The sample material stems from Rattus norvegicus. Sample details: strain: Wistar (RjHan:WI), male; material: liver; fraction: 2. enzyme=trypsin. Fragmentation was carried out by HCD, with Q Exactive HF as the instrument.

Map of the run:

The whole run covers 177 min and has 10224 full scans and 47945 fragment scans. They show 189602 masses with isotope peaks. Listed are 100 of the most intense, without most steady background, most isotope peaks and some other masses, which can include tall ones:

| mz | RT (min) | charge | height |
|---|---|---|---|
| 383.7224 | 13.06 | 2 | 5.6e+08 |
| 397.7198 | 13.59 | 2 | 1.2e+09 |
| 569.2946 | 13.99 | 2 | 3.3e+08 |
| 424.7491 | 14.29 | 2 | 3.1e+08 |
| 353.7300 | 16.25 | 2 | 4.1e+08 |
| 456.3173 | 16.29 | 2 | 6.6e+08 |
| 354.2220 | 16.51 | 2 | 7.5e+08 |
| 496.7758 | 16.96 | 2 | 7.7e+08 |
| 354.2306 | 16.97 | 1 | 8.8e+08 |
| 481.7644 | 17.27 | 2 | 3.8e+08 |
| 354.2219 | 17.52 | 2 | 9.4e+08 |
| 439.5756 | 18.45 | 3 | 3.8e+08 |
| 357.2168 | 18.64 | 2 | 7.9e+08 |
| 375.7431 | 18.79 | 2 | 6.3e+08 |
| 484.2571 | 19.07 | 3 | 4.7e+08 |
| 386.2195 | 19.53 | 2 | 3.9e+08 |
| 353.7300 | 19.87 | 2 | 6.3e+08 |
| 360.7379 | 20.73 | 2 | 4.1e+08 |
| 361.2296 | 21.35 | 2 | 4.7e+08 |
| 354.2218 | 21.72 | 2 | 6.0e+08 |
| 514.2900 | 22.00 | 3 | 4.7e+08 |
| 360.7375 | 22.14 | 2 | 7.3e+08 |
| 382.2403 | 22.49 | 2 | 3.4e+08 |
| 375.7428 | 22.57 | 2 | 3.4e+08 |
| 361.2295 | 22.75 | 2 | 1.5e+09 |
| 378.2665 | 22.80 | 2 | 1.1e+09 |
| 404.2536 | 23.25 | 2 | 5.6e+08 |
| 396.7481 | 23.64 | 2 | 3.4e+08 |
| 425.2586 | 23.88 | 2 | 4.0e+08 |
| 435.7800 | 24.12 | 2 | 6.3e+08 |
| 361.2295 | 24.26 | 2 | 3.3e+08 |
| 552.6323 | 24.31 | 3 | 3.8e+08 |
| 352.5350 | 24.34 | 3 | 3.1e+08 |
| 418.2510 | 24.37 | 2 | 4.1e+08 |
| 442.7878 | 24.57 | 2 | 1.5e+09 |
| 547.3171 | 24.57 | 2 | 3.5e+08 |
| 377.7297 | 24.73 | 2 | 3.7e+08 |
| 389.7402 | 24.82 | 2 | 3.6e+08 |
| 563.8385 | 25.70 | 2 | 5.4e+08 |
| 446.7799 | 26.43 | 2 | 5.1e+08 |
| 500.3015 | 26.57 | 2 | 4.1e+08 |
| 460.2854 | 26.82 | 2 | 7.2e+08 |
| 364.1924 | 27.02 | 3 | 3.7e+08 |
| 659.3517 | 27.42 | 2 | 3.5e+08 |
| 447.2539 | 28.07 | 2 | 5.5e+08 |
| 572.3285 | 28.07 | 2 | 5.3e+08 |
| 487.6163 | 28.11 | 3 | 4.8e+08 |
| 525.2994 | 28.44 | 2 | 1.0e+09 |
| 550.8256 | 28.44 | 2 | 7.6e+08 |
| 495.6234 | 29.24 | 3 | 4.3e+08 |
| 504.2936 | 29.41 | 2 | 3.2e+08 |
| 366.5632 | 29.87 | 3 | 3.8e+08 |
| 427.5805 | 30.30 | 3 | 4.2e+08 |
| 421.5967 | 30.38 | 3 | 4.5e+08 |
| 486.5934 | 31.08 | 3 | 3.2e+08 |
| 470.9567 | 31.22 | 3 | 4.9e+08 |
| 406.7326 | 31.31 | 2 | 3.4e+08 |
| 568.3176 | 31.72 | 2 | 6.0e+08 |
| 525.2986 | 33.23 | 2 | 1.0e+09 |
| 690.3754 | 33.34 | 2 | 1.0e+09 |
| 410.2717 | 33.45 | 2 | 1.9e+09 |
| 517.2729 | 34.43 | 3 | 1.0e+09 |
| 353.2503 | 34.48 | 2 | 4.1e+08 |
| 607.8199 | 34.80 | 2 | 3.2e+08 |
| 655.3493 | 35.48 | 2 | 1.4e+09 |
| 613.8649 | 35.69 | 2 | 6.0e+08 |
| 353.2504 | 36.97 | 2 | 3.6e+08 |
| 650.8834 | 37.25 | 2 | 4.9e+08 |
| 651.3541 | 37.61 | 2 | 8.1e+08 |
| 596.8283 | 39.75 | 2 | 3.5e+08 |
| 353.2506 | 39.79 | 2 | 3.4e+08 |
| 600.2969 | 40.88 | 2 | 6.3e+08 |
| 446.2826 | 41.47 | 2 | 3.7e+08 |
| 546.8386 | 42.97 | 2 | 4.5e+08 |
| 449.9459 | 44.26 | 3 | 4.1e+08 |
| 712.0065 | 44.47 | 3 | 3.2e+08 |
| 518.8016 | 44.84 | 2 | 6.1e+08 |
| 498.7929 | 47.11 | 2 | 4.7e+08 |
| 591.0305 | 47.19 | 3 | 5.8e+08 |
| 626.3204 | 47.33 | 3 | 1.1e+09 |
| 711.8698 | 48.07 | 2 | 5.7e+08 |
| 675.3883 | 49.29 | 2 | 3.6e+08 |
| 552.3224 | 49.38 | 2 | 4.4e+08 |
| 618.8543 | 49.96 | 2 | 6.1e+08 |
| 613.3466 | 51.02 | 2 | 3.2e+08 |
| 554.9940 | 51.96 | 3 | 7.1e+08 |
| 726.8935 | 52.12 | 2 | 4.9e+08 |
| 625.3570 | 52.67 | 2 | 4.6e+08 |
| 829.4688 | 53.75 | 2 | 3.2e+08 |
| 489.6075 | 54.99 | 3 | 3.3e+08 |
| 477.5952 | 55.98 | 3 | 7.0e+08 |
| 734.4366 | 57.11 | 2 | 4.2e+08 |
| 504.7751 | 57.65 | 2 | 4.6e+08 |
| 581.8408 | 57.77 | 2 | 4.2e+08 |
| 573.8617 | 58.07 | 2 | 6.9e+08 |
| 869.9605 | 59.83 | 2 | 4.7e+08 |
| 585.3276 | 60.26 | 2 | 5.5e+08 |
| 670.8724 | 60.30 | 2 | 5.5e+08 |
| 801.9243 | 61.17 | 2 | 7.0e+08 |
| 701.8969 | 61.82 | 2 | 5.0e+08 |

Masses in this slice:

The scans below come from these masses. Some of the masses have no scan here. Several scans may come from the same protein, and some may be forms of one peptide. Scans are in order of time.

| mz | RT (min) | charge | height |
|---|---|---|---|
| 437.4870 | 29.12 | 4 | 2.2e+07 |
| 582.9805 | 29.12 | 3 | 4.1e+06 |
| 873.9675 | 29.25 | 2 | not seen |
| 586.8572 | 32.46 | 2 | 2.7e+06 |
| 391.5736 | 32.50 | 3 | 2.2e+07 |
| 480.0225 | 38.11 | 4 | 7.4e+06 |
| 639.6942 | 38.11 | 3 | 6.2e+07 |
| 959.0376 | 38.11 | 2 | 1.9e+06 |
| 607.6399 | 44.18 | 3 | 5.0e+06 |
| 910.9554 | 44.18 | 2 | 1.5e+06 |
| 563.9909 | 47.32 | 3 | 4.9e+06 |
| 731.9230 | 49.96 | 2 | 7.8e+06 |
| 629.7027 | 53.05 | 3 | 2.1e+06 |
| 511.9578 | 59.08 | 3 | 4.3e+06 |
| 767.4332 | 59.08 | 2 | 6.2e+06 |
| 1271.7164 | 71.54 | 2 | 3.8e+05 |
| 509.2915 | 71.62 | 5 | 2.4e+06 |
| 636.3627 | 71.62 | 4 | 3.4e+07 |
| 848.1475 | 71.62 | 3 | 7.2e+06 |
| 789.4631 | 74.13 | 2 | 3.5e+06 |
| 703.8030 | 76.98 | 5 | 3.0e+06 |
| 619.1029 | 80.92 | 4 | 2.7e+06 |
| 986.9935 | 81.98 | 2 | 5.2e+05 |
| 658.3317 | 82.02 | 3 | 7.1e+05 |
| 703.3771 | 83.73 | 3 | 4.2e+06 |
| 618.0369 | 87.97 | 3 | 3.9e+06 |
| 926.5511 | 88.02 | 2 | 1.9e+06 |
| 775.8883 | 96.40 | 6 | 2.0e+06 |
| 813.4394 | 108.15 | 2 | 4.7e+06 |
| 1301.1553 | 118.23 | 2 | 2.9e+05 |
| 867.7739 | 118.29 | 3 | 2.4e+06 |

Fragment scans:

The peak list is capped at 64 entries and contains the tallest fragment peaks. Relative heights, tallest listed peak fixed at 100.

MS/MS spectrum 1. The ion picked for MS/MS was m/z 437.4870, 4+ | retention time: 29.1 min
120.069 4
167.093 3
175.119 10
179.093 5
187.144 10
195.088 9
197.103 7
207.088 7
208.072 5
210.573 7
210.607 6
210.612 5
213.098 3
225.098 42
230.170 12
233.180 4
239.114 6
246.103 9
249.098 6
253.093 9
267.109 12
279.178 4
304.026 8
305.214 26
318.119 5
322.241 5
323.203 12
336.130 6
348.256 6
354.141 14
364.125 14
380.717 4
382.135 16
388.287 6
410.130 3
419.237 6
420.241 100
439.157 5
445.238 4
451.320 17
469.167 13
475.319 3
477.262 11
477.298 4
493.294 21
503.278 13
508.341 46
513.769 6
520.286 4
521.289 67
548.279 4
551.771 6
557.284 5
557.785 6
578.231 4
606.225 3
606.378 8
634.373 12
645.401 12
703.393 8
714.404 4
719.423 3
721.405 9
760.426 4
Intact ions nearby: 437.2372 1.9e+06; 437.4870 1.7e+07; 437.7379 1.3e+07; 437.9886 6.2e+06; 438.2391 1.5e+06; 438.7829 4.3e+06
Suggested sequence: (tmtpro)-DTLSHEDHGK(tmtpro), probability 99%
Source protein: Serine protease inhibitor A3L (Serpina3l, P05544)
Annotation:
* 167.093 = int HG-CO
* 195.088 = int HG
* 197.103 = int SH-CO
* 207.088 = int SH-H2O
* 225.098 = int SH
* 239.114 = int HE-CO
* 249.098 = int HE-H2O
* 253.093 = int DH
* 267.109 = int HE
* 305.214 = cleaved tag
* 323.203 = y3++
* 336.130 = int SHE-H2O
* 354.141 = int SHE
* 364.125 = int HED-H2O
* 380.717 = y4++
* 382.135 = int HED
* 420.241 = b1+
* 439.157 = int EDHG
* 445.238 = y5++
* 451.320 = y1+
* 469.167 = int SHED
* 493.294 = a2+
* 503.278 = b2-H2O+
* 508.341 = y2+
* 513.769 = y6++
* 521.289 = b2+
* 548.279 = y7-H2O++
* 551.771 = b7++
* 557.284 = y7++
* 557.785 = y7++ 13C
* 606.378 = a3+
* 634.373 = b3+
* 645.401 = y3+
* 703.393 = b4-H2O+
* 721.405 = b4+
* 760.426 = y4+

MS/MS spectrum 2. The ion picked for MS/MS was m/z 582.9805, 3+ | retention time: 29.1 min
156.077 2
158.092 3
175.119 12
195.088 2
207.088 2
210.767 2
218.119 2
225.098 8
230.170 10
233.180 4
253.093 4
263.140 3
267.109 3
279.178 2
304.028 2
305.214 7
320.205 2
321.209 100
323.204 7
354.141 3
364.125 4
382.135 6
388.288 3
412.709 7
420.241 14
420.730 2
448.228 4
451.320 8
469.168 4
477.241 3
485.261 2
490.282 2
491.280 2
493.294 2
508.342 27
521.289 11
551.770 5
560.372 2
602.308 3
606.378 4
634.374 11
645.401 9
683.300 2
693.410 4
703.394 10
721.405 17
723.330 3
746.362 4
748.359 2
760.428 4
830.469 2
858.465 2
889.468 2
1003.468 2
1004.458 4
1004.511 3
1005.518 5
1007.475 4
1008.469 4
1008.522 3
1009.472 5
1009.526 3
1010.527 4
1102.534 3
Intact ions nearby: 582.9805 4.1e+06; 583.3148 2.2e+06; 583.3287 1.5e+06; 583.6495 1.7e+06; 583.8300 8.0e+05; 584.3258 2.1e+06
Same neutral mass as scan 1, at another charge and at about the same time. Recurring here: that scan's b3+, b4+, b7++, y1+, y2+, y3+, y3++ and y4+.
Suggested sequence: (tmtpro)-DTLSHEDHGK(tmtpro), probability 99%
Source protein: Serine protease inhibitor A3L (Serpina3l, P05544)
Annotation:
* 305.214 = cleaved tag
* 323.204 = y3++
* 354.141 = int SHE
* 364.125 = int HED-H2O
* 382.135 = int HED
* 420.241 = b1+
* 420.730 = b5-H2O++
* 451.320 = y1+
* 469.168 = int SHED
* 493.294 = a2+
* 508.342 = y2+
* 521.289 = b2+
* 551.770 = b7++
* 606.378 = a3+
* 634.374 = b3+
* 645.401 = y3+
* 693.410 = a4+
* 703.394 = b4-H2O+
* 721.405 = b4+
* 760.428 = y4+
* 830.469 = a5+
* 858.465 = b5+
* 889.468 = y5+
* 1008.522 = y6-H2O+
* 1009.526 = y6-H2O+ 13C
* 1010.527 = y6-H2O+ 13C2
* 1102.534 = b7+

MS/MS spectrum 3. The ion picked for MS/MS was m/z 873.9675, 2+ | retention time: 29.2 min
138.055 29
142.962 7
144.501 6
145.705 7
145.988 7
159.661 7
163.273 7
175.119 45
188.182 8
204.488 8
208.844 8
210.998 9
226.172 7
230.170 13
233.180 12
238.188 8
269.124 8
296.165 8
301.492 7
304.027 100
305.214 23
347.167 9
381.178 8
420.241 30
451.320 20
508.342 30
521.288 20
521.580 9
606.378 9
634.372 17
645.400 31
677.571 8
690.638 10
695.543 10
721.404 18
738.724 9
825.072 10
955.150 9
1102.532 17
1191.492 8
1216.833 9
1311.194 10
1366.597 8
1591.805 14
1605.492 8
The same neutral mass as scan 2, at another charge and at about the same time. Recurring here: scan 2's b1+, b2+, b3+, b4+, b7+, y1+, y2+ and y3+.
Suggested sequence: (tmtpro)-DTLSHEDHGK(tmtpro), probability 99%
Source protein: Serine protease inhibitor A3L (Serpina3l, P05544)
Annotation:
* 305.214 = cleaved tag
* 420.241 = b1+
* 451.320 = y1+
* 508.342 = y2+
* 521.288 = b2+
* 606.378 = a3+
* 634.372 = b3+
* 645.400 = y3+
* 721.404 = b4+
* 1102.532 = b7+

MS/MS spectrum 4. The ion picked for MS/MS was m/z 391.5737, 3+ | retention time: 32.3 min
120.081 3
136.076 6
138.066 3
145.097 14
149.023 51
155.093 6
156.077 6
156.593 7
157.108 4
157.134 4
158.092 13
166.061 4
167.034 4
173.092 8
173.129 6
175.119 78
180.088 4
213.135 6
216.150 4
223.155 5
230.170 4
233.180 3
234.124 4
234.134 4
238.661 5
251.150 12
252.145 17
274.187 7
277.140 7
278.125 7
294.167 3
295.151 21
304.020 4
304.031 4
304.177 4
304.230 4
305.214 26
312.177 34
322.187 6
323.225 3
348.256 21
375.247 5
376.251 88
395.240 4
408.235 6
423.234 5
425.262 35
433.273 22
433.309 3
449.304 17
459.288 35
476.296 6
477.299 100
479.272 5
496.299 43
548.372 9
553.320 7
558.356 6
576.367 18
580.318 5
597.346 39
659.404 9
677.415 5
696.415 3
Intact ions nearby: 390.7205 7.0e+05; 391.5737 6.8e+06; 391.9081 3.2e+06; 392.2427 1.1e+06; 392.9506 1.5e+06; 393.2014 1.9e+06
Suggested sequence: (tmtpro)-ATVTALHR, probability 99%
Source protein: Fructose-bisphosphate aldolase B (Aldob, P00884)
Annotation:
* 145.097 = int TA-CO
* 156.593 = y2++
* 157.108 = y1-H2O+
* 158.092 = y1-NH3+
* 173.092 = int TA
* 175.119 = y1+
* 213.135 = y3++
* 223.155 = int LH-CO
* 251.150 = int LH
* 294.167 = y2-H2O+
* 295.151 = y2-NH3+
* 305.214 = cleaved tag
* 312.177 = y2+
* 322.187 = int ALH
* 348.256 = a1+
* 376.251 = b1+
* 408.235 = y3-NH3+
* 423.234 = int TALH
* 425.262 = y3+
* 449.304 = a2+
* 459.288 = b2-H2O+
* 477.299 = b2+
* 479.272 = y4-NH3+
* 496.299 = y4+
* 548.372 = a3+
* 558.356 = b3-H2O+
* 576.367 = b3+
* 580.318 = y5-NH3+
* 597.346 = y5+
* 659.404 = b4-H2O+
* 677.415 = b4+
* 696.415 = y6+

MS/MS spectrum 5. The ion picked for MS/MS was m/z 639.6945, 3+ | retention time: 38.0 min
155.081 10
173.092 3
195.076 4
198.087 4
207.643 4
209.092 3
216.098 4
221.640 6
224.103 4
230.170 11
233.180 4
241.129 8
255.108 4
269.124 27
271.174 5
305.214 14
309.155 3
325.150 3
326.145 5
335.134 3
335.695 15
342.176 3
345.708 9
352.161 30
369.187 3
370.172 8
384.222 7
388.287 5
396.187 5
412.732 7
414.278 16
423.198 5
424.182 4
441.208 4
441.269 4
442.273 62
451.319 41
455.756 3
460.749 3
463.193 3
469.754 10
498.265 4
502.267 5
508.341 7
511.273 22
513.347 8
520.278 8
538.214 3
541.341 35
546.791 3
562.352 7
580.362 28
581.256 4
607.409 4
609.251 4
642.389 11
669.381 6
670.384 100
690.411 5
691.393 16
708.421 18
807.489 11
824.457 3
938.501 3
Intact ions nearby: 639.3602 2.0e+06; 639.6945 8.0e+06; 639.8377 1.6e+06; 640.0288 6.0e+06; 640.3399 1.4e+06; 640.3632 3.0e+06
Suggested sequence: (tmtpro)-HVEPGNTAVQEK(tmtpro), probability 99%
Source protein: Hydroxyacylglutathione hydrolase, mitochondrial (Hagh, A6HCX7)
Annotation:
* 155.081 = int PG
* 173.092 = int TA
* 198.087 = int NT-H2O
* 216.098 = int NT
* 221.640 = b1++
* 269.124 = int PGN
* 271.174 = b2++
* 305.214 = cleaved tag
* 335.695 = b3++
* 345.708 = y3-H2O++
* 370.172 = int PGNT
* 384.222 = b4++
* 412.732 = b5++
* 414.278 = a1+
* 441.208 = int PGNTA
* 442.273 = b1+
* 451.319 = y1+
* 460.749 = b6-H2O++
* 469.754 = b6++
* 511.273 = b7-H2O++
* 513.347 = a2+
* 520.278 = b7++
* 541.341 = b2+
* 546.791 = b8-H2O++
* 562.352 = y2-H2O+
* 580.362 = y2+
* 642.389 = a3+
* 670.384 = b3+
* 690.411 = y3-H2O+
* 691.393 = y3-NH3+
* 708.421 = y3+
* 807.489 = y4+
* 824.457 = b5+
* 938.501 = b6+

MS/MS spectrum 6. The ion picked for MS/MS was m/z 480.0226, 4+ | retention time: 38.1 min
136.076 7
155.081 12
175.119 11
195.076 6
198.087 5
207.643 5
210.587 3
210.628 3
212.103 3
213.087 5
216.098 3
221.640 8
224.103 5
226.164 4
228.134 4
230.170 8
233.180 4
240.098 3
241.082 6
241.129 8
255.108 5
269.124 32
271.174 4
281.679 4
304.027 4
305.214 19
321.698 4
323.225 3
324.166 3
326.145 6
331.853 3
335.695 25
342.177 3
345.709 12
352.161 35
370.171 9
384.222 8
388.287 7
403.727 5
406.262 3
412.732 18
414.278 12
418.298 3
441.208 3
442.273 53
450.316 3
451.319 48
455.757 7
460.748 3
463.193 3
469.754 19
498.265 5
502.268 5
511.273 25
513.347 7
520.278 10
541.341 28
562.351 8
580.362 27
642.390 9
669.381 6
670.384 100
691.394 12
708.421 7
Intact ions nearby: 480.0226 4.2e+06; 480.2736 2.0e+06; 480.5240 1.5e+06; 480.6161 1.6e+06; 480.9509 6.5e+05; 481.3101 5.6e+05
The same neutral mass as scan 5, in a different charge state and at about the same time. The peaks in common include scan 5's b3++, b4++, b5++, b6++, b7++, y1+, y2+ and y3+.
Suggested sequence: (tmtpro)-HVEPGNTAVQEK(tmtpro), probability 99%
Source protein: Hydroxyacylglutathione hydrolase, mitochondrial (Hagh, A6HCX7)
Annotation:
* 155.081 = int PG
* 198.087 = int NT-H2O
* 216.098 = int NT
* 221.640 = b1++
* 226.164 = y1++
* 228.134 = int VQ
* 269.124 = int PGN
* 271.174 = b2++
* 281.679 = y2-H2O++
* 305.214 = cleaved tag
* 335.695 = b3++
* 345.709 = y3-H2O++
* 370.171 = int PGNT
* 384.222 = b4++
* 403.727 = b5-H2O++
* 412.732 = b5++
* 414.278 = a1+
* 441.208 = int PGNTA
* 442.273 = b1+
* 451.319 = y1+
* 460.748 = b6-H2O++
* 469.754 = b6++
* 511.273 = b7-H2O++
* 513.347 = a2+
* 520.278 = b7++
* 541.341 = b2+
* 562.351 = y2-H2O+
* 580.362 = y2+
* 642.390 = a3+
* 670.384 = b3+
* 691.394 = y3-NH3+
* 708.421 = y3+

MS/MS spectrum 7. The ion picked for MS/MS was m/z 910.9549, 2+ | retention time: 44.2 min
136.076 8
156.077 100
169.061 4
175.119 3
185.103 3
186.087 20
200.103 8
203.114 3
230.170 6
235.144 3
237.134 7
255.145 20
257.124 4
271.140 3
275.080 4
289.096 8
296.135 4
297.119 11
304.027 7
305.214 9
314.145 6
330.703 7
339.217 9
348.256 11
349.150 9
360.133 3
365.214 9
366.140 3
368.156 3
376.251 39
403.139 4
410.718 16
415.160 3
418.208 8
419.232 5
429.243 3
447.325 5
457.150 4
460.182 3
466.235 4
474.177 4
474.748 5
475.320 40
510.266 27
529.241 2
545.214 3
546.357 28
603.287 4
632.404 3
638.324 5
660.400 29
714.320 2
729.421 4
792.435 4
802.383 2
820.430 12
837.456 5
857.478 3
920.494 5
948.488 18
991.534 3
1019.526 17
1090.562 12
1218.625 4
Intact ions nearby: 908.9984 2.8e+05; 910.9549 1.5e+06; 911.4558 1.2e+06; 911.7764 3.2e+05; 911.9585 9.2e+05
Suggested sequence: (tmtpro)-AVANC(cam)QAAQGQYVH, probability 99%
Source protein: Fructose-bisphosphate aldolase B (Aldob, P00884)
Annotation:
* 136.076 = Imm-Y
* 156.077 = y1+
* 186.087 = int AN
* 200.103 = int QA
* 237.134 = y2-H2O+
* 255.145 = y2+
* 257.124 = int AQG
* 271.140 = int QAA
* 275.080 = int NC(cam)
* 289.096 = int C(cam)Q
* 305.214 = cleaved tag
* 314.145 = int QGQ
* 348.256 = a1+
* 349.150 = int GQY
* 360.133 = int C(cam)QA
* 376.251 = b1+
* 403.139 = int NC(cam)Q
* 418.208 = y3+
* 447.325 = a2+
* 474.177 = int ANC(cam)Q
* 475.320 = b2+
* 529.241 = y4-NH3+
* 546.357 = b3+
* 603.287 = y5+
* 632.404 = a4+
* 660.400 = b4+
* 714.320 = y6-NH3+
* 792.435 = a5+
* 802.383 = y7+
* 820.430 = b5+
* 920.494 = a6+
* 948.488 = b6+
* 991.534 = a7+
* 1019.526 = b7+
* 1090.562 = b8+
* 1218.625 = b9+

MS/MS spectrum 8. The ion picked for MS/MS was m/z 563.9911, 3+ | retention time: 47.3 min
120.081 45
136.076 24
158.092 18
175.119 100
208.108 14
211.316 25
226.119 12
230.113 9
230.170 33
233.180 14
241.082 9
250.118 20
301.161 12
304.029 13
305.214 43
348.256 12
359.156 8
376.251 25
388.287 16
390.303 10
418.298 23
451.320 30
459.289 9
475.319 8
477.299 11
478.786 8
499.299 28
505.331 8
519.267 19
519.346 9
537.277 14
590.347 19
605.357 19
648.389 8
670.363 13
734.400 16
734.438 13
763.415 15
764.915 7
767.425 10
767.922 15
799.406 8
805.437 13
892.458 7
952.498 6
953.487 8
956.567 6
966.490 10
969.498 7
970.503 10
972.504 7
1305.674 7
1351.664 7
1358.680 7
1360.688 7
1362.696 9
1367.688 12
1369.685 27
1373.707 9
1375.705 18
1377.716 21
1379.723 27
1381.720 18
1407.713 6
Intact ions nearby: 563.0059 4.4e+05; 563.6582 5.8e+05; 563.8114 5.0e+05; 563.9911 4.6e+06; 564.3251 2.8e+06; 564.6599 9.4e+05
Suggested sequence: (tmtpro)-ATQEAFMK(tmtpro)R, probability 99%
Source protein: Fructose-bisphosphate aldolase B (Aldob, P00884)
Annotation:
* 120.081 = Imm-F
* 158.092 = y1-NH3+
* 175.119 = y1+
* 305.214 = cleaved tag
* 348.256 = a1+
* 359.156 = int TQE
* 376.251 = b1+
* 459.289 = b2-H2O+
* 477.299 = b2+
* 478.786 = y5++
* 605.357 = b3+
* 734.400 = b4+
* 805.437 = b5+
* 952.498 = b6+
* 956.567 = y5+

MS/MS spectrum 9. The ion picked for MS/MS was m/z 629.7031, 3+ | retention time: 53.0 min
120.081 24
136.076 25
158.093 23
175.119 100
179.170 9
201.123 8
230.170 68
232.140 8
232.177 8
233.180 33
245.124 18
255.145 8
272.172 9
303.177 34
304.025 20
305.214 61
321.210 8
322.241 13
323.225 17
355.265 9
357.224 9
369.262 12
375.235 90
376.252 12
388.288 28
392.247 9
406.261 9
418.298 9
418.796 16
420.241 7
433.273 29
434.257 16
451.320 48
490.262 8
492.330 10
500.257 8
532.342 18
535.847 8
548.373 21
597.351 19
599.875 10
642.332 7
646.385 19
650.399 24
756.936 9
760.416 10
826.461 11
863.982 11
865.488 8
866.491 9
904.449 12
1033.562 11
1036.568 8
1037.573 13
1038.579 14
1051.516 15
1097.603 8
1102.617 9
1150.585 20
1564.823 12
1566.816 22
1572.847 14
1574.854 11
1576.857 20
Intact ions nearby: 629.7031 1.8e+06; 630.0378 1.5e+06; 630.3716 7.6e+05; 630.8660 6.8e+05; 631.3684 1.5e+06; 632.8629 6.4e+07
Suggested sequence: (tmtpro)-K(tmtpro)VFSQQADLSR, probability 99%
Source protein: Serine protease inhibitor A3L (Serpina3l, P05544) (or a close relative)
Annotation:
* 120.081 = Imm-F
* 158.093 = y1-NH3+
* 175.119 = y1+
* 245.124 = y2-NH3+
* 305.214 = cleaved tag
* 357.224 = y3-H2O+
* 369.262 = b1++
* 375.235 = y3+
* 418.796 = b2++
* 490.262 = y4+
* 492.330 = b3++
* 535.847 = b4++
* 599.875 = b5++
* 756.936 = b8++
* 904.449 = y8+
* 1051.516 = y9+
* 1150.585 = y10+

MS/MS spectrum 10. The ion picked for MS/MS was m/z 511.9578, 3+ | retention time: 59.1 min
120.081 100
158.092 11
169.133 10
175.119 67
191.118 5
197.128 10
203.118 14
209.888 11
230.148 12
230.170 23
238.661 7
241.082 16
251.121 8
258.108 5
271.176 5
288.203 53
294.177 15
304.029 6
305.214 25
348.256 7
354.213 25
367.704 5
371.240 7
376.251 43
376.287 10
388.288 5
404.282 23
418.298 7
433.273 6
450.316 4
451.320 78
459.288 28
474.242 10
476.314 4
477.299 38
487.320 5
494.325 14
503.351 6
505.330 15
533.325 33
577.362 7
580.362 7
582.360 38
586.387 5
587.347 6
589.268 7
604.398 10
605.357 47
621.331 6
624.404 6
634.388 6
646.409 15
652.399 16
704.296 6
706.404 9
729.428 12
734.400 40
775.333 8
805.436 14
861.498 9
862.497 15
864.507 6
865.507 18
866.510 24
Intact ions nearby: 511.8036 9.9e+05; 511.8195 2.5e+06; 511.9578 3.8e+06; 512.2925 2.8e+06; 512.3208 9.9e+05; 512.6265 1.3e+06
Against scan 8, this peptide measures about 156.10 Da lighter. Recurring here: that scan's b1+, b2+, b3+, b4+ and b5+.
Suggested sequence: (tmtpro)-ATQEAFMK(tmtpro), probability 99%
Source protein: Fructose-bisphosphate aldolase B (Aldob, P00884)
Annotation:
* 120.081 = Imm-F
* 258.108 = int QE
* 305.214 = cleaved tag
* 348.256 = a1+
* 376.251 = b1+
* 451.320 = y1+
* 459.288 = b2-H2O+
* 477.299 = b2+
* 577.362 = a3+
* 582.360 = y2+
* 587.347 = b3-H2O+
* 605.357 = b3+
* 706.404 = a4+
* 729.428 = y3+
* 734.400 = b4+
* 805.436 = b5+

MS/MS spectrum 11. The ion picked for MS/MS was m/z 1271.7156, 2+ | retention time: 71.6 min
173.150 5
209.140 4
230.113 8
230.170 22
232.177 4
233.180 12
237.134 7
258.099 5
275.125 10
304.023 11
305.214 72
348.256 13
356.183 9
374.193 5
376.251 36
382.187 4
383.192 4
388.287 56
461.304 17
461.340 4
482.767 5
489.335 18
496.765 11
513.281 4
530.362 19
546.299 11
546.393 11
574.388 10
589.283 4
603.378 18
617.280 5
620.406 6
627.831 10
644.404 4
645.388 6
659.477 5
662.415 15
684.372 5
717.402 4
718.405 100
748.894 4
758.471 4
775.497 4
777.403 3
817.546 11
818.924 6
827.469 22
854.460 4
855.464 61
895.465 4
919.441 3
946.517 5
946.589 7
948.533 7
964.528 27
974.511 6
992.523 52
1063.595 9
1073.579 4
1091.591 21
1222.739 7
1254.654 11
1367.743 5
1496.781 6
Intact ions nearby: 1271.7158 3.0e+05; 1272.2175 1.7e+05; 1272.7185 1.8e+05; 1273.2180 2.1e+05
Suggested sequence: (tmtpro)-ALNDHHVYLEGTLLK(tmtpro)PN, probability 99%
Source protein: Fructose-bisphosphate aldolase B (Aldob, P00884)
Annotation:
* 209.140 = int HV-CO
* 230.113 = y2+
* 237.134 = int HV
* 275.125 = int HH
* 305.214 = cleaved tag
* 348.256 = a1+
* 374.193 = int HHV
* 376.251 = b1+
* 461.340 = a2+
* 489.335 = b2+
* 513.281 = int HVYL
* 530.362 = int K(tmtpro)P
* 546.393 = int LK(tmtpro)
* 603.378 = b3+
* 627.831 = b8++
* 644.404 = y3-H2O+
* 645.388 = y3-NH3+
* 659.477 = int LLK(tmtpro)
* 662.415 = y3+
* 684.372 = b9++
* 718.405 = b4+
* 748.894 = b10++
* 758.471 = y4-NH3+
* 775.497 = y4+
* 777.403 = b11++
* 818.924 = b12-H2O++
* 827.469 = a5+
* 855.464 = b5+
* 964.528 = a6+
* 974.511 = b6-H2O+
* 992.523 = b6+
* 1063.595 = a7+
* 1073.579 = b7-H2O+
* 1091.591 = b7+
* 1254.654 = b8+
* 1367.743 = b9+
* 1496.781 = b10+

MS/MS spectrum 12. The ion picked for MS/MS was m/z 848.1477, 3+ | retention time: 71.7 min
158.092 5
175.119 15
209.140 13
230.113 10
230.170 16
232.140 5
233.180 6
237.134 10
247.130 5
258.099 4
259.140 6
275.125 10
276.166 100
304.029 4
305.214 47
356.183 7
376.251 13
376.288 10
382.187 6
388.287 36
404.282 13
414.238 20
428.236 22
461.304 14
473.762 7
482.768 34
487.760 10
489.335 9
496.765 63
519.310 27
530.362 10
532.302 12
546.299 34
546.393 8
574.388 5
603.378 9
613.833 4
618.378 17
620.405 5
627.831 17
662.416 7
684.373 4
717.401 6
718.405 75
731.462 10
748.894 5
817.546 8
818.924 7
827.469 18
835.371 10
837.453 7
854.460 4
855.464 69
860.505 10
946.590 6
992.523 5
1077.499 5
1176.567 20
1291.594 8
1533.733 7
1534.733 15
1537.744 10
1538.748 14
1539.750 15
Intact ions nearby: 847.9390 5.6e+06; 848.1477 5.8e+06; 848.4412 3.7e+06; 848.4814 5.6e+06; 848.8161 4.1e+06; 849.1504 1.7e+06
Same neutral mass as scan 11, at another charge and at about the same time. Recurring here: scan 11's b4+, b5+, b6+, b8++, b9++, b10++, y2+ and y3+.
Suggested sequence: (tmtpro)-ALNDHHVYLEGTLLK(tmtpro)PN, probability 99%
Source protein: Fructose-bisphosphate aldolase B (Aldob, P00884)
Annotation:
* 230.113 = y2+
* 305.214 = cleaved tag
* 376.251 = b1+
* 428.236 = b5++
* 487.760 = b6-H2O++
* 489.335 = b2+
* 496.765 = b6++
* 546.299 = b7++
* 603.378 = b3+
* 627.831 = b8++
* 662.416 = y3+
* 684.373 = b9++
* 718.405 = b4+
* 748.894 = b10++
* 818.924 = b12-H2O++
* 827.469 = a5+
* 837.453 = b5-H2O+
* 855.464 = b5+
* 992.523 = b6+

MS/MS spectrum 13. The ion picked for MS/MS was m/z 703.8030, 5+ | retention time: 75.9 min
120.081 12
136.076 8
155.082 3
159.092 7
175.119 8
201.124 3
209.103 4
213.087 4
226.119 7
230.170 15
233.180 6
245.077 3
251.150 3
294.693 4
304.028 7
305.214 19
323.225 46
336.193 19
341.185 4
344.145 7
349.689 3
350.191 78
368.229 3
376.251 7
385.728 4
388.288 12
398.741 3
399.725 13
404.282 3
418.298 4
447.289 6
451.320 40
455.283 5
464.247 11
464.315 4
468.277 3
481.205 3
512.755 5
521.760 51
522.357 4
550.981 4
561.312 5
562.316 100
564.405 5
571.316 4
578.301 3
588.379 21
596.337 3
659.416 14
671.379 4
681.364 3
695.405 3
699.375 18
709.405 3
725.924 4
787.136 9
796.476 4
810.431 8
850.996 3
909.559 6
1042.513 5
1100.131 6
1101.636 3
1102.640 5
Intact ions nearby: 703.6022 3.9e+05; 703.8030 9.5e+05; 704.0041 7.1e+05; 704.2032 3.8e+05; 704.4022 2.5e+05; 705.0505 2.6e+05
Suggested sequence: unidentified

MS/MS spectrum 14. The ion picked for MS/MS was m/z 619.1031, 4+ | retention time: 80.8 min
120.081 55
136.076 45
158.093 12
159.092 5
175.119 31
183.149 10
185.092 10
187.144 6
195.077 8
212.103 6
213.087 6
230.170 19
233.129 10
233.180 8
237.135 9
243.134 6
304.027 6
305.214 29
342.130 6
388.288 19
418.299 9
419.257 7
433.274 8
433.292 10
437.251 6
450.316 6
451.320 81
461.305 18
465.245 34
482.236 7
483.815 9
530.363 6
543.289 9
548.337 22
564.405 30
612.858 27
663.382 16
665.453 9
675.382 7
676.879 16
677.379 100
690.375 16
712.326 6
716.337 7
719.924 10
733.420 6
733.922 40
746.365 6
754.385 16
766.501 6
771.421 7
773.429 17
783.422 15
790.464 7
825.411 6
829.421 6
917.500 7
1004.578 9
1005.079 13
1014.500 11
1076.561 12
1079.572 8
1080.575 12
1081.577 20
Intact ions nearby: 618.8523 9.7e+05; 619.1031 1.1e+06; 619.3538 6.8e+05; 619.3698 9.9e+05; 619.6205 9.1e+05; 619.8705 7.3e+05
Suggested sequence: (tmtpro)-C(cam)PLPRPWK(tmtpro)LSFSYGR isolated at M+1, probability 80%; alternatively other, probability 20%
Source protein: Fructose-bisphosphate aldolase B (Aldob, P00884), if the peptide is right
Annotation:
* 120.081 = Imm-F
* 136.076 = Imm-Y
* 158.093 = y1-NH3+
* 159.092 = Imm-W
* 175.119 = y1+
* 305.214 = cleaved tag
* 437.251 = a1+
* 465.245 = b1+
* 482.236 = y4+
* 675.382 = b3+
* 716.337 = y6+
* 829.421 = y7+
* 1004.578 = y14++
* 1005.079 = y14++ 13C

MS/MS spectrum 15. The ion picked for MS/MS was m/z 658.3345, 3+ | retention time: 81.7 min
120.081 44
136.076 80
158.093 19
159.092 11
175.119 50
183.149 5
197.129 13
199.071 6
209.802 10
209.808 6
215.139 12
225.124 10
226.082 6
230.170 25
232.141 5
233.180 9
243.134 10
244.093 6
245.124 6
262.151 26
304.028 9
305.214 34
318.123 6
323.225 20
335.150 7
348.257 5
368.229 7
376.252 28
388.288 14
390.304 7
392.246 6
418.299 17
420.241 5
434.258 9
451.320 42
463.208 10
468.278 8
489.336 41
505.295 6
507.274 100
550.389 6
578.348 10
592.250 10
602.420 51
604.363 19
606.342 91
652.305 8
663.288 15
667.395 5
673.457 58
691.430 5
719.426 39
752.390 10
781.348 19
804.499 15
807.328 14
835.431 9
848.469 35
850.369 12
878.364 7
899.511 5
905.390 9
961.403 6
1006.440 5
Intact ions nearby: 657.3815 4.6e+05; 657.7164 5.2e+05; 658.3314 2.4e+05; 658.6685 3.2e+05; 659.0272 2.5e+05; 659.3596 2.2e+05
Suggested sequence: (tmtpro)-ALLAMYTNQAEQC(cam)R, probability 99%
Source protein: Signal recognition particle subunit SRP72 (rCG_57035, A6JCW4)
Annotation:
* 136.076 = Imm-Y
* 158.093 = y1-NH3+
* 175.119 = y1+
* 305.214 = cleaved tag
* 318.123 = y2-NH3+
* 335.150 = y2+
* 348.257 = a1+
* 376.252 = b1+
* 463.208 = y3+
* 489.336 = b2+
* 592.250 = y4+
* 602.420 = b3+
* 663.288 = y5+
* 673.457 = b4+
* 804.499 = b5+
* 905.390 = y7+
* 1006.440 = y8+

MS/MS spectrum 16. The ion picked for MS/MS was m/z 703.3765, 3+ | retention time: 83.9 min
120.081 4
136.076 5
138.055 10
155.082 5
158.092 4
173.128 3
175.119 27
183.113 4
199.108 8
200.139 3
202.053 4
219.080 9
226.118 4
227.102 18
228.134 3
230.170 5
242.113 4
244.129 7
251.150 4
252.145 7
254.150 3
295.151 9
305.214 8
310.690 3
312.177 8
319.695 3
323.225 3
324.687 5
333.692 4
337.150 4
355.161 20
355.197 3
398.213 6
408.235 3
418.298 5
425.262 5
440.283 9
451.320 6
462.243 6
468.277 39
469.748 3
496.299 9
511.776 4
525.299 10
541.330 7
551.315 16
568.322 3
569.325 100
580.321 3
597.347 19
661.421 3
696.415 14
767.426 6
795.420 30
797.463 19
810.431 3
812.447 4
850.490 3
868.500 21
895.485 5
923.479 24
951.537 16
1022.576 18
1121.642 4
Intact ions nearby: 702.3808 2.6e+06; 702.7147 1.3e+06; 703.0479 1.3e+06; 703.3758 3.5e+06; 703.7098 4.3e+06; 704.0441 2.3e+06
Against scan 4, this peptide measures about 935.41 Da heavier. Shared peaks include that scan's y1+, y2+, y3+, y4+, y5+ and y6+.
Suggested sequence: (tmtpro)-YTPEQVAM(ox)ATVTALHR, probability 99%
Source protein: Fructose-bisphosphate aldolase B (Aldob, P00884)
Annotation:
* 136.076 = Imm-Y
* 158.092 = y1-NH3+
* 175.119 = y1+
* 199.108 = int TP
* 200.139 = int QV-CO
* 219.080 = int AM(ox)
* 227.102 = int PE
* 228.134 = int QV
* 251.150 = int LH
* 295.151 = y2-NH3+
* 305.214 = cleaved tag
* 312.177 = y2+
* 337.150 = int PEQ-H2O
* 355.161 = int PEQ
* 408.235 = y3-NH3+
* 425.262 = y3+
* 440.283 = a1+
* 468.277 = b1+
* 496.299 = y4+
* 541.330 = a2+
* 551.315 = b2-H2O+
* 569.325 = b2+
* 580.321 = y5-NH3+
* 597.347 = y5+
* 696.415 = y6+
* 767.426 = a4+
* 795.420 = b4+
* 797.463 = y7+
* 850.490 = y8-H2O+
* 868.500 = y8+
* 895.485 = a5+
* 923.479 = b5+
* 951.537 = y9-CH4SO+
* 1022.576 = y10-CH4SO+
* 1121.642 = y11-CH4SO+

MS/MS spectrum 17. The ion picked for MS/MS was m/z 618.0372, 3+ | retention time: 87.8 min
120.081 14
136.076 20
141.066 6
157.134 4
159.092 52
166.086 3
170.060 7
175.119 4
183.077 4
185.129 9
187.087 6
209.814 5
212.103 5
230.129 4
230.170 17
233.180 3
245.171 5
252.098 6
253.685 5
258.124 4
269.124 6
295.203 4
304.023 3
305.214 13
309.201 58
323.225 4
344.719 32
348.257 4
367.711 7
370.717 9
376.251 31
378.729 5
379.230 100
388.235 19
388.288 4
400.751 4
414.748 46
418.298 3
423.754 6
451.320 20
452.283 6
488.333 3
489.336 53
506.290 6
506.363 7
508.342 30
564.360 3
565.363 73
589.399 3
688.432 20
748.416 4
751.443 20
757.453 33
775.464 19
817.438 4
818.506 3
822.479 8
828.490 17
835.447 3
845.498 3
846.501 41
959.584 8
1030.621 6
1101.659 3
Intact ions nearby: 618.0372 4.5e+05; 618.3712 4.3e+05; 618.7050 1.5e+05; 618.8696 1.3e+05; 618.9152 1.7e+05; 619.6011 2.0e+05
Suggested sequence: (tmtpro)-ALQASALAAWGGK(tmtpro), probability 99%
Source protein: Fructose-bisphosphate aldolase B (Aldob, P00884)
Annotation:
* 157.134 = int AL-CO
* 159.092 = Imm-W
* 185.129 = int AL
* 230.129 = int AW-CO
* 258.124 = int AW
* 305.214 = cleaved tag
* 348.257 = a1+
* 367.711 = y4-NH3++
* 376.251 = b1+
* 451.320 = y1+
* 489.336 = b2+
* 508.342 = y2+
* 565.363 = y3+
* 589.399 = a3+
* 688.432 = b4+
* 751.443 = y4+
* 757.453 = b5-H2O+
* 775.464 = b5+
* 818.506 = a6+
* 822.479 = y5+
* 828.490 = b6-H2O+
* 846.501 = b6+
* 959.584 = b7+
* 1030.621 = b8+
* 1101.659 = b9+

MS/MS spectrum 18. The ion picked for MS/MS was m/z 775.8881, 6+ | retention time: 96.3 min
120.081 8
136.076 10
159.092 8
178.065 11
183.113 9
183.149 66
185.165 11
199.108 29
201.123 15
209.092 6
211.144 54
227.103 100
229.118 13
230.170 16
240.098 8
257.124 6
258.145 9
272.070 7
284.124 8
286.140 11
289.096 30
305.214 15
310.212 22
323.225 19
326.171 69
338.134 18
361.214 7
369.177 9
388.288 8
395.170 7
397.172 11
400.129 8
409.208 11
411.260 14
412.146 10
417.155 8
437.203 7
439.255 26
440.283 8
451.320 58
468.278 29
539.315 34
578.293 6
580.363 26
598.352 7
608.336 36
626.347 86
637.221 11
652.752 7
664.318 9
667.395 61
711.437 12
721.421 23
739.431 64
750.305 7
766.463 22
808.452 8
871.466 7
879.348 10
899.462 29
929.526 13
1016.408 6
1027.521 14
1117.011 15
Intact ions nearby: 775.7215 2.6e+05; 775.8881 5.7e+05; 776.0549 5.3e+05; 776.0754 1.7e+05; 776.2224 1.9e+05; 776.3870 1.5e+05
Suggested sequence: (tmtpro)-YASIC(cam)QQN(deam)GLVPIVEPEVLPDGDHDLEHC(cam)QYVSEK(tmtpro) isolated at M+2, probability 90%
Source protein: Fructose-bisphosphate aldolase B (Aldob, P00884)
Annotation:
* 136.076 = Imm-Y
* 183.113 = int SI-H2O
* 183.149 = int PI-CO
* 199.108 = int EP-CO
* 201.123 = int SI
* 209.092 = int EP-H2O
* 211.144 = int PI
* 227.103 = int EP
* 229.118 = int VE
* 257.124 = int QQ
* 286.140 = int N(deam)GL
* 289.096 = int C(cam)Q
* 305.214 = cleaved tag
* 310.212 = int LVP
* 326.171 = int VEP
* 417.155 = int C(cam)QQ
* 439.255 = int PIVE
* 440.283 = a1+
* 451.320 = y1+
* 468.278 = b1+
* 539.315 = b2+
* 580.363 = y2+
* 598.352 = a3+
* 608.336 = b3-H2O+
* 626.347 = b3+
* 637.221 = int PDGDHD
* 667.395 = y3+
* 711.437 = a4+
* 721.421 = b4-H2O+
* 739.431 = b4+
* 766.463 = y4+
* 871.466 = a5+
* 899.462 = b5+
* 929.526 = y5+
* 1027.521 = b6+
* 1117.011 = y16++

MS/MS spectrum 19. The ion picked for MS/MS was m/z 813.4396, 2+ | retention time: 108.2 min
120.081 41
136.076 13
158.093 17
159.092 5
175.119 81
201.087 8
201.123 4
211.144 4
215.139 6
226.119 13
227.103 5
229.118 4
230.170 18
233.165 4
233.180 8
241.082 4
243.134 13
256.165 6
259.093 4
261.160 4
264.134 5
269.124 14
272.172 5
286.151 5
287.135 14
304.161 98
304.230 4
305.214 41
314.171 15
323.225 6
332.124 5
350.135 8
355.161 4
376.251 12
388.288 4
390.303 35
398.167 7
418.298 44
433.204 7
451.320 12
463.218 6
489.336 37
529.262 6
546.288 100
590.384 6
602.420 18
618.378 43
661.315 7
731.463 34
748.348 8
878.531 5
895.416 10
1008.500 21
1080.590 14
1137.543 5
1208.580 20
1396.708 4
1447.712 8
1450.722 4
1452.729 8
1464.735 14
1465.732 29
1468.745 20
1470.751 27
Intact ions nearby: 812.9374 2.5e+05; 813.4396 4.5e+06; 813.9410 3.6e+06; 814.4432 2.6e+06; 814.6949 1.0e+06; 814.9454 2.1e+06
Suggested sequence: (tmtpro)-IAELFSDLEER, probability 99%
Source protein: Serine protease inhibitor A3L (Serpina3l, P05544)
Annotation:
* 120.081 = Imm-F
* 158.093 = y1-NH3+
* 175.119 = y1+
* 201.087 = int AE
* 201.123 = int DL-CO
* 215.139 = int EL-CO
* 229.118 = int DL
* 233.165 = int LF-CO
* 241.082 = int EE-H2O
* 243.134 = int EL
* 259.093 = int EE
* 261.160 = int LF
* 286.151 = y2-H2O+
* 287.135 = y2-NH3+
* 304.161 = y2+
* 305.214 = cleaved tag
* 314.171 = int AEL
* 332.124 = int FSD-H2O
* 350.135 = int FSD
* 390.303 = a1+
* 418.298 = b1+
* 433.204 = y3+
* 463.218 = int LFSD
* 489.336 = b2+
* 529.262 = y4-NH3+
* 546.288 = y4+
* 590.384 = a3+
* 618.378 = b3+
* 661.315 = y5+
* 731.463 = b4+
* 748.348 = y6+
* 878.531 = b5+
* 895.416 = y7+
* 1008.500 = y8+
* 1080.590 = b7+
* 1137.543 = y9+
* 1208.580 = y10+

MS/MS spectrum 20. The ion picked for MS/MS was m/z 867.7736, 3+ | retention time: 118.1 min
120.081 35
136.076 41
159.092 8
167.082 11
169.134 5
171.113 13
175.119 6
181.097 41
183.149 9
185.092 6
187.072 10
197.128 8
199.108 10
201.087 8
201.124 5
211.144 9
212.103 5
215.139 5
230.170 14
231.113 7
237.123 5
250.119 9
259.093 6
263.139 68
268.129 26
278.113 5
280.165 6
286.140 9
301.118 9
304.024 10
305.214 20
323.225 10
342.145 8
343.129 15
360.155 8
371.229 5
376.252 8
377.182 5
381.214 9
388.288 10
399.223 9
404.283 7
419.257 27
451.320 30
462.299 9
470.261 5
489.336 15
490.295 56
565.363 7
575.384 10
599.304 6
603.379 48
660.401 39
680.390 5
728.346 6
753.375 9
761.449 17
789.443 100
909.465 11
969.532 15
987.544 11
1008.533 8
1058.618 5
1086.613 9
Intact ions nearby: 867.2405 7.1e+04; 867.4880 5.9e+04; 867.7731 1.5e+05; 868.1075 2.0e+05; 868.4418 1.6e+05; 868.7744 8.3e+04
Suggested sequence: (tmtpro)-NAIGEPTVPSTLAEEFTYNPF, probability 90%
Source protein: Hydroxyacylglutathione hydrolase, mitochondrial (Hagh, A6HCX7)
Annotation:
* 120.081 = Imm-F
* 136.076 = Imm-Y
* 167.082 = int PS-H2O
* 169.134 = int VP-CO
* 171.113 = int IG
* 181.097 = int PT-H2O
* 185.092 = int PS
* 187.072 = int GE
* 197.128 = int VP
* 199.108 = int PT
* 201.087 = int AE
* 201.124 = int TV
* 212.103 = int NP
* 215.139 = int TL
* 250.119 = int YN-CO
* 259.093 = int EE
* 263.139 = y2+
* 268.129 = int PST-H2O
* 278.113 = int YN
* 286.140 = int PST
* 305.214 = cleaved tag
* 360.155 = y3-NH3+
* 377.182 = y3+
* 399.223 = int PSTL
* 419.257 = b1+
* 462.299 = a2+
* 470.261 = int PSTLA
* 490.295 = b2+
* 575.384 = a3+
* 599.304 = int PSTLAE
* 603.379 = b3+
* 660.401 = b4+
* 761.449 = a5+
* 789.443 = b5+
* 969.532 = b7-H2O+
* 987.544 = b7+
* 1058.618 = a8+
* 1086.613 = b8+

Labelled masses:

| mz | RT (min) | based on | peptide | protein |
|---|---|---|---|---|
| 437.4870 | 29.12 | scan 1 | (tmtpro)-DTLSHEDHGK(tmtpro) | Serpina3l |
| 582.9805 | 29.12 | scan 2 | (tmtpro)-DTLSHEDHGK(tmtpro) | Serpina3l |
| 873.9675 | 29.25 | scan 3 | (tmtpro)-DTLSHEDHGK(tmtpro) | Serpina3l |
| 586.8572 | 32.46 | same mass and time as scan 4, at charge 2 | (tmtpro)-ATVTALHR | Aldob |
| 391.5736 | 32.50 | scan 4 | (tmtpro)-ATVTALHR | Aldob |
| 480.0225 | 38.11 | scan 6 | (tmtpro)-HVEPGNTAVQEK(tmtpro) | Hagh |
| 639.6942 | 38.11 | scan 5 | (tmtpro)-HVEPGNTAVQEK(tmtpro) | Hagh |
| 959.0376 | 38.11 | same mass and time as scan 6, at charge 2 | (tmtpro)-HVEPGNTAVQEK(tmtpro) | Hagh |
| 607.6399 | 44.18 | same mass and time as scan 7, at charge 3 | (tmtpro)-AVANC(cam)QAAQGQYVH | Aldob |
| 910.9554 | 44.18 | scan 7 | (tmtpro)-AVANC(cam)QAAQGQYVH | Aldob |
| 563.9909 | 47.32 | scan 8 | (tmtpro)-ATQEAFMK(tmtpro)R | Aldob |
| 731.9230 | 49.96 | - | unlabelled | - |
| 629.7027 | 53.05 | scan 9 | (tmtpro)-K(tmtpro)VFSQQADLSR | Serpina3l (or a close relative) |
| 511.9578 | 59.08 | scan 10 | (tmtpro)-ATQEAFMK(tmtpro) | Aldob |
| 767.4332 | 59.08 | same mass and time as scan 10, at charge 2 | (tmtpro)-ATQEAFMK(tmtpro) | Aldob |
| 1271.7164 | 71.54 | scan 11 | (tmtpro)-ALNDHHVYLEGTLLK(tmtpro)PN | Aldob |
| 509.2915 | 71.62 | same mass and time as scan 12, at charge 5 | (tmtpro)-ALNDHHVYLEGTLLK(tmtpro)PN | Aldob |
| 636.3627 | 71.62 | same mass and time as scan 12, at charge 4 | (tmtpro)-ALNDHHVYLEGTLLK(tmtpro)PN | Aldob |
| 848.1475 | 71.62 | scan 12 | (tmtpro)-ALNDHHVYLEGTLLK(tmtpro)PN | Aldob |
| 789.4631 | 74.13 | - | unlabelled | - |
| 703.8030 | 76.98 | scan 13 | unlabelled | - |
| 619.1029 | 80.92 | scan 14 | (tmtpro)-C(cam)PLPRPWK(tmtpro)LSFSYGR isolated at M+1 (uncertain) | Aldob, if the peptide is right |
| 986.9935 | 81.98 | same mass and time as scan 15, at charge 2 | (tmtpro)-ALLAMYTNQAEQC(cam)R | Signal recognition particle subunit SRP72 (A6JCW4) |
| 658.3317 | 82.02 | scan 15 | (tmtpro)-ALLAMYTNQAEQC(cam)R | Signal recognition particle subunit SRP72 (A6JCW4) |
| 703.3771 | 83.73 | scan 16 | (tmtpro)-YTPEQVAM(ox)ATVTALHR | Aldob |
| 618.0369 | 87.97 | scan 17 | (tmtpro)-ALQASALAAWGGK(tmtpro) | Aldob |
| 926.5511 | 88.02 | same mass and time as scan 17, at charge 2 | (tmtpro)-ALQASALAAWGGK(tmtpro) | Aldob |
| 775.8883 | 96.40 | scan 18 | (tmtpro)-YASIC(cam)QQN(deam)GLVPIVEPEVLPDGDHDLEHC(cam)QYVSEK(tmtpro) isolated at M+2 | Aldob |
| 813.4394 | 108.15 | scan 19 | (tmtpro)-IAELFSDLEER | Serpina3l |
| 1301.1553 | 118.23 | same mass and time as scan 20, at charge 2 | (tmtpro)-NAIGEPTVPSTLAEEFTYNPF | Hagh |
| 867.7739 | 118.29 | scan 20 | (tmtpro)-NAIGEPTVPSTLAEEFTYNPF | Hagh |

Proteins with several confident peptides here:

- Scans 1, 2, 3, 9 and 19: 3 peptides of Serine protease inhibitor A3L (Serpina3l, P05544). These scans cover residues 27-36, 188-198 and 331-341 of its 413 residues. 1 of the peptides could also come from a close relative.
- Scans 4, 7, 8, 10, 11, 12, 16, 17 and 18: 8 peptides of Fructose-bisphosphate aldolase B (Aldob, P00884). These scans cover residues 174-208, 216-232, 244-259, 305-317 and 323-345 of its 364 residues. Scan 14 may belong here too.
- Scans 5, 6 and 20: 2 peptides of Hydroxyacylglutathione hydrolase, mitochondrial (Hagh, A6HCX7). These scans cover residues 234-245 and 253-273 of its 309 residues.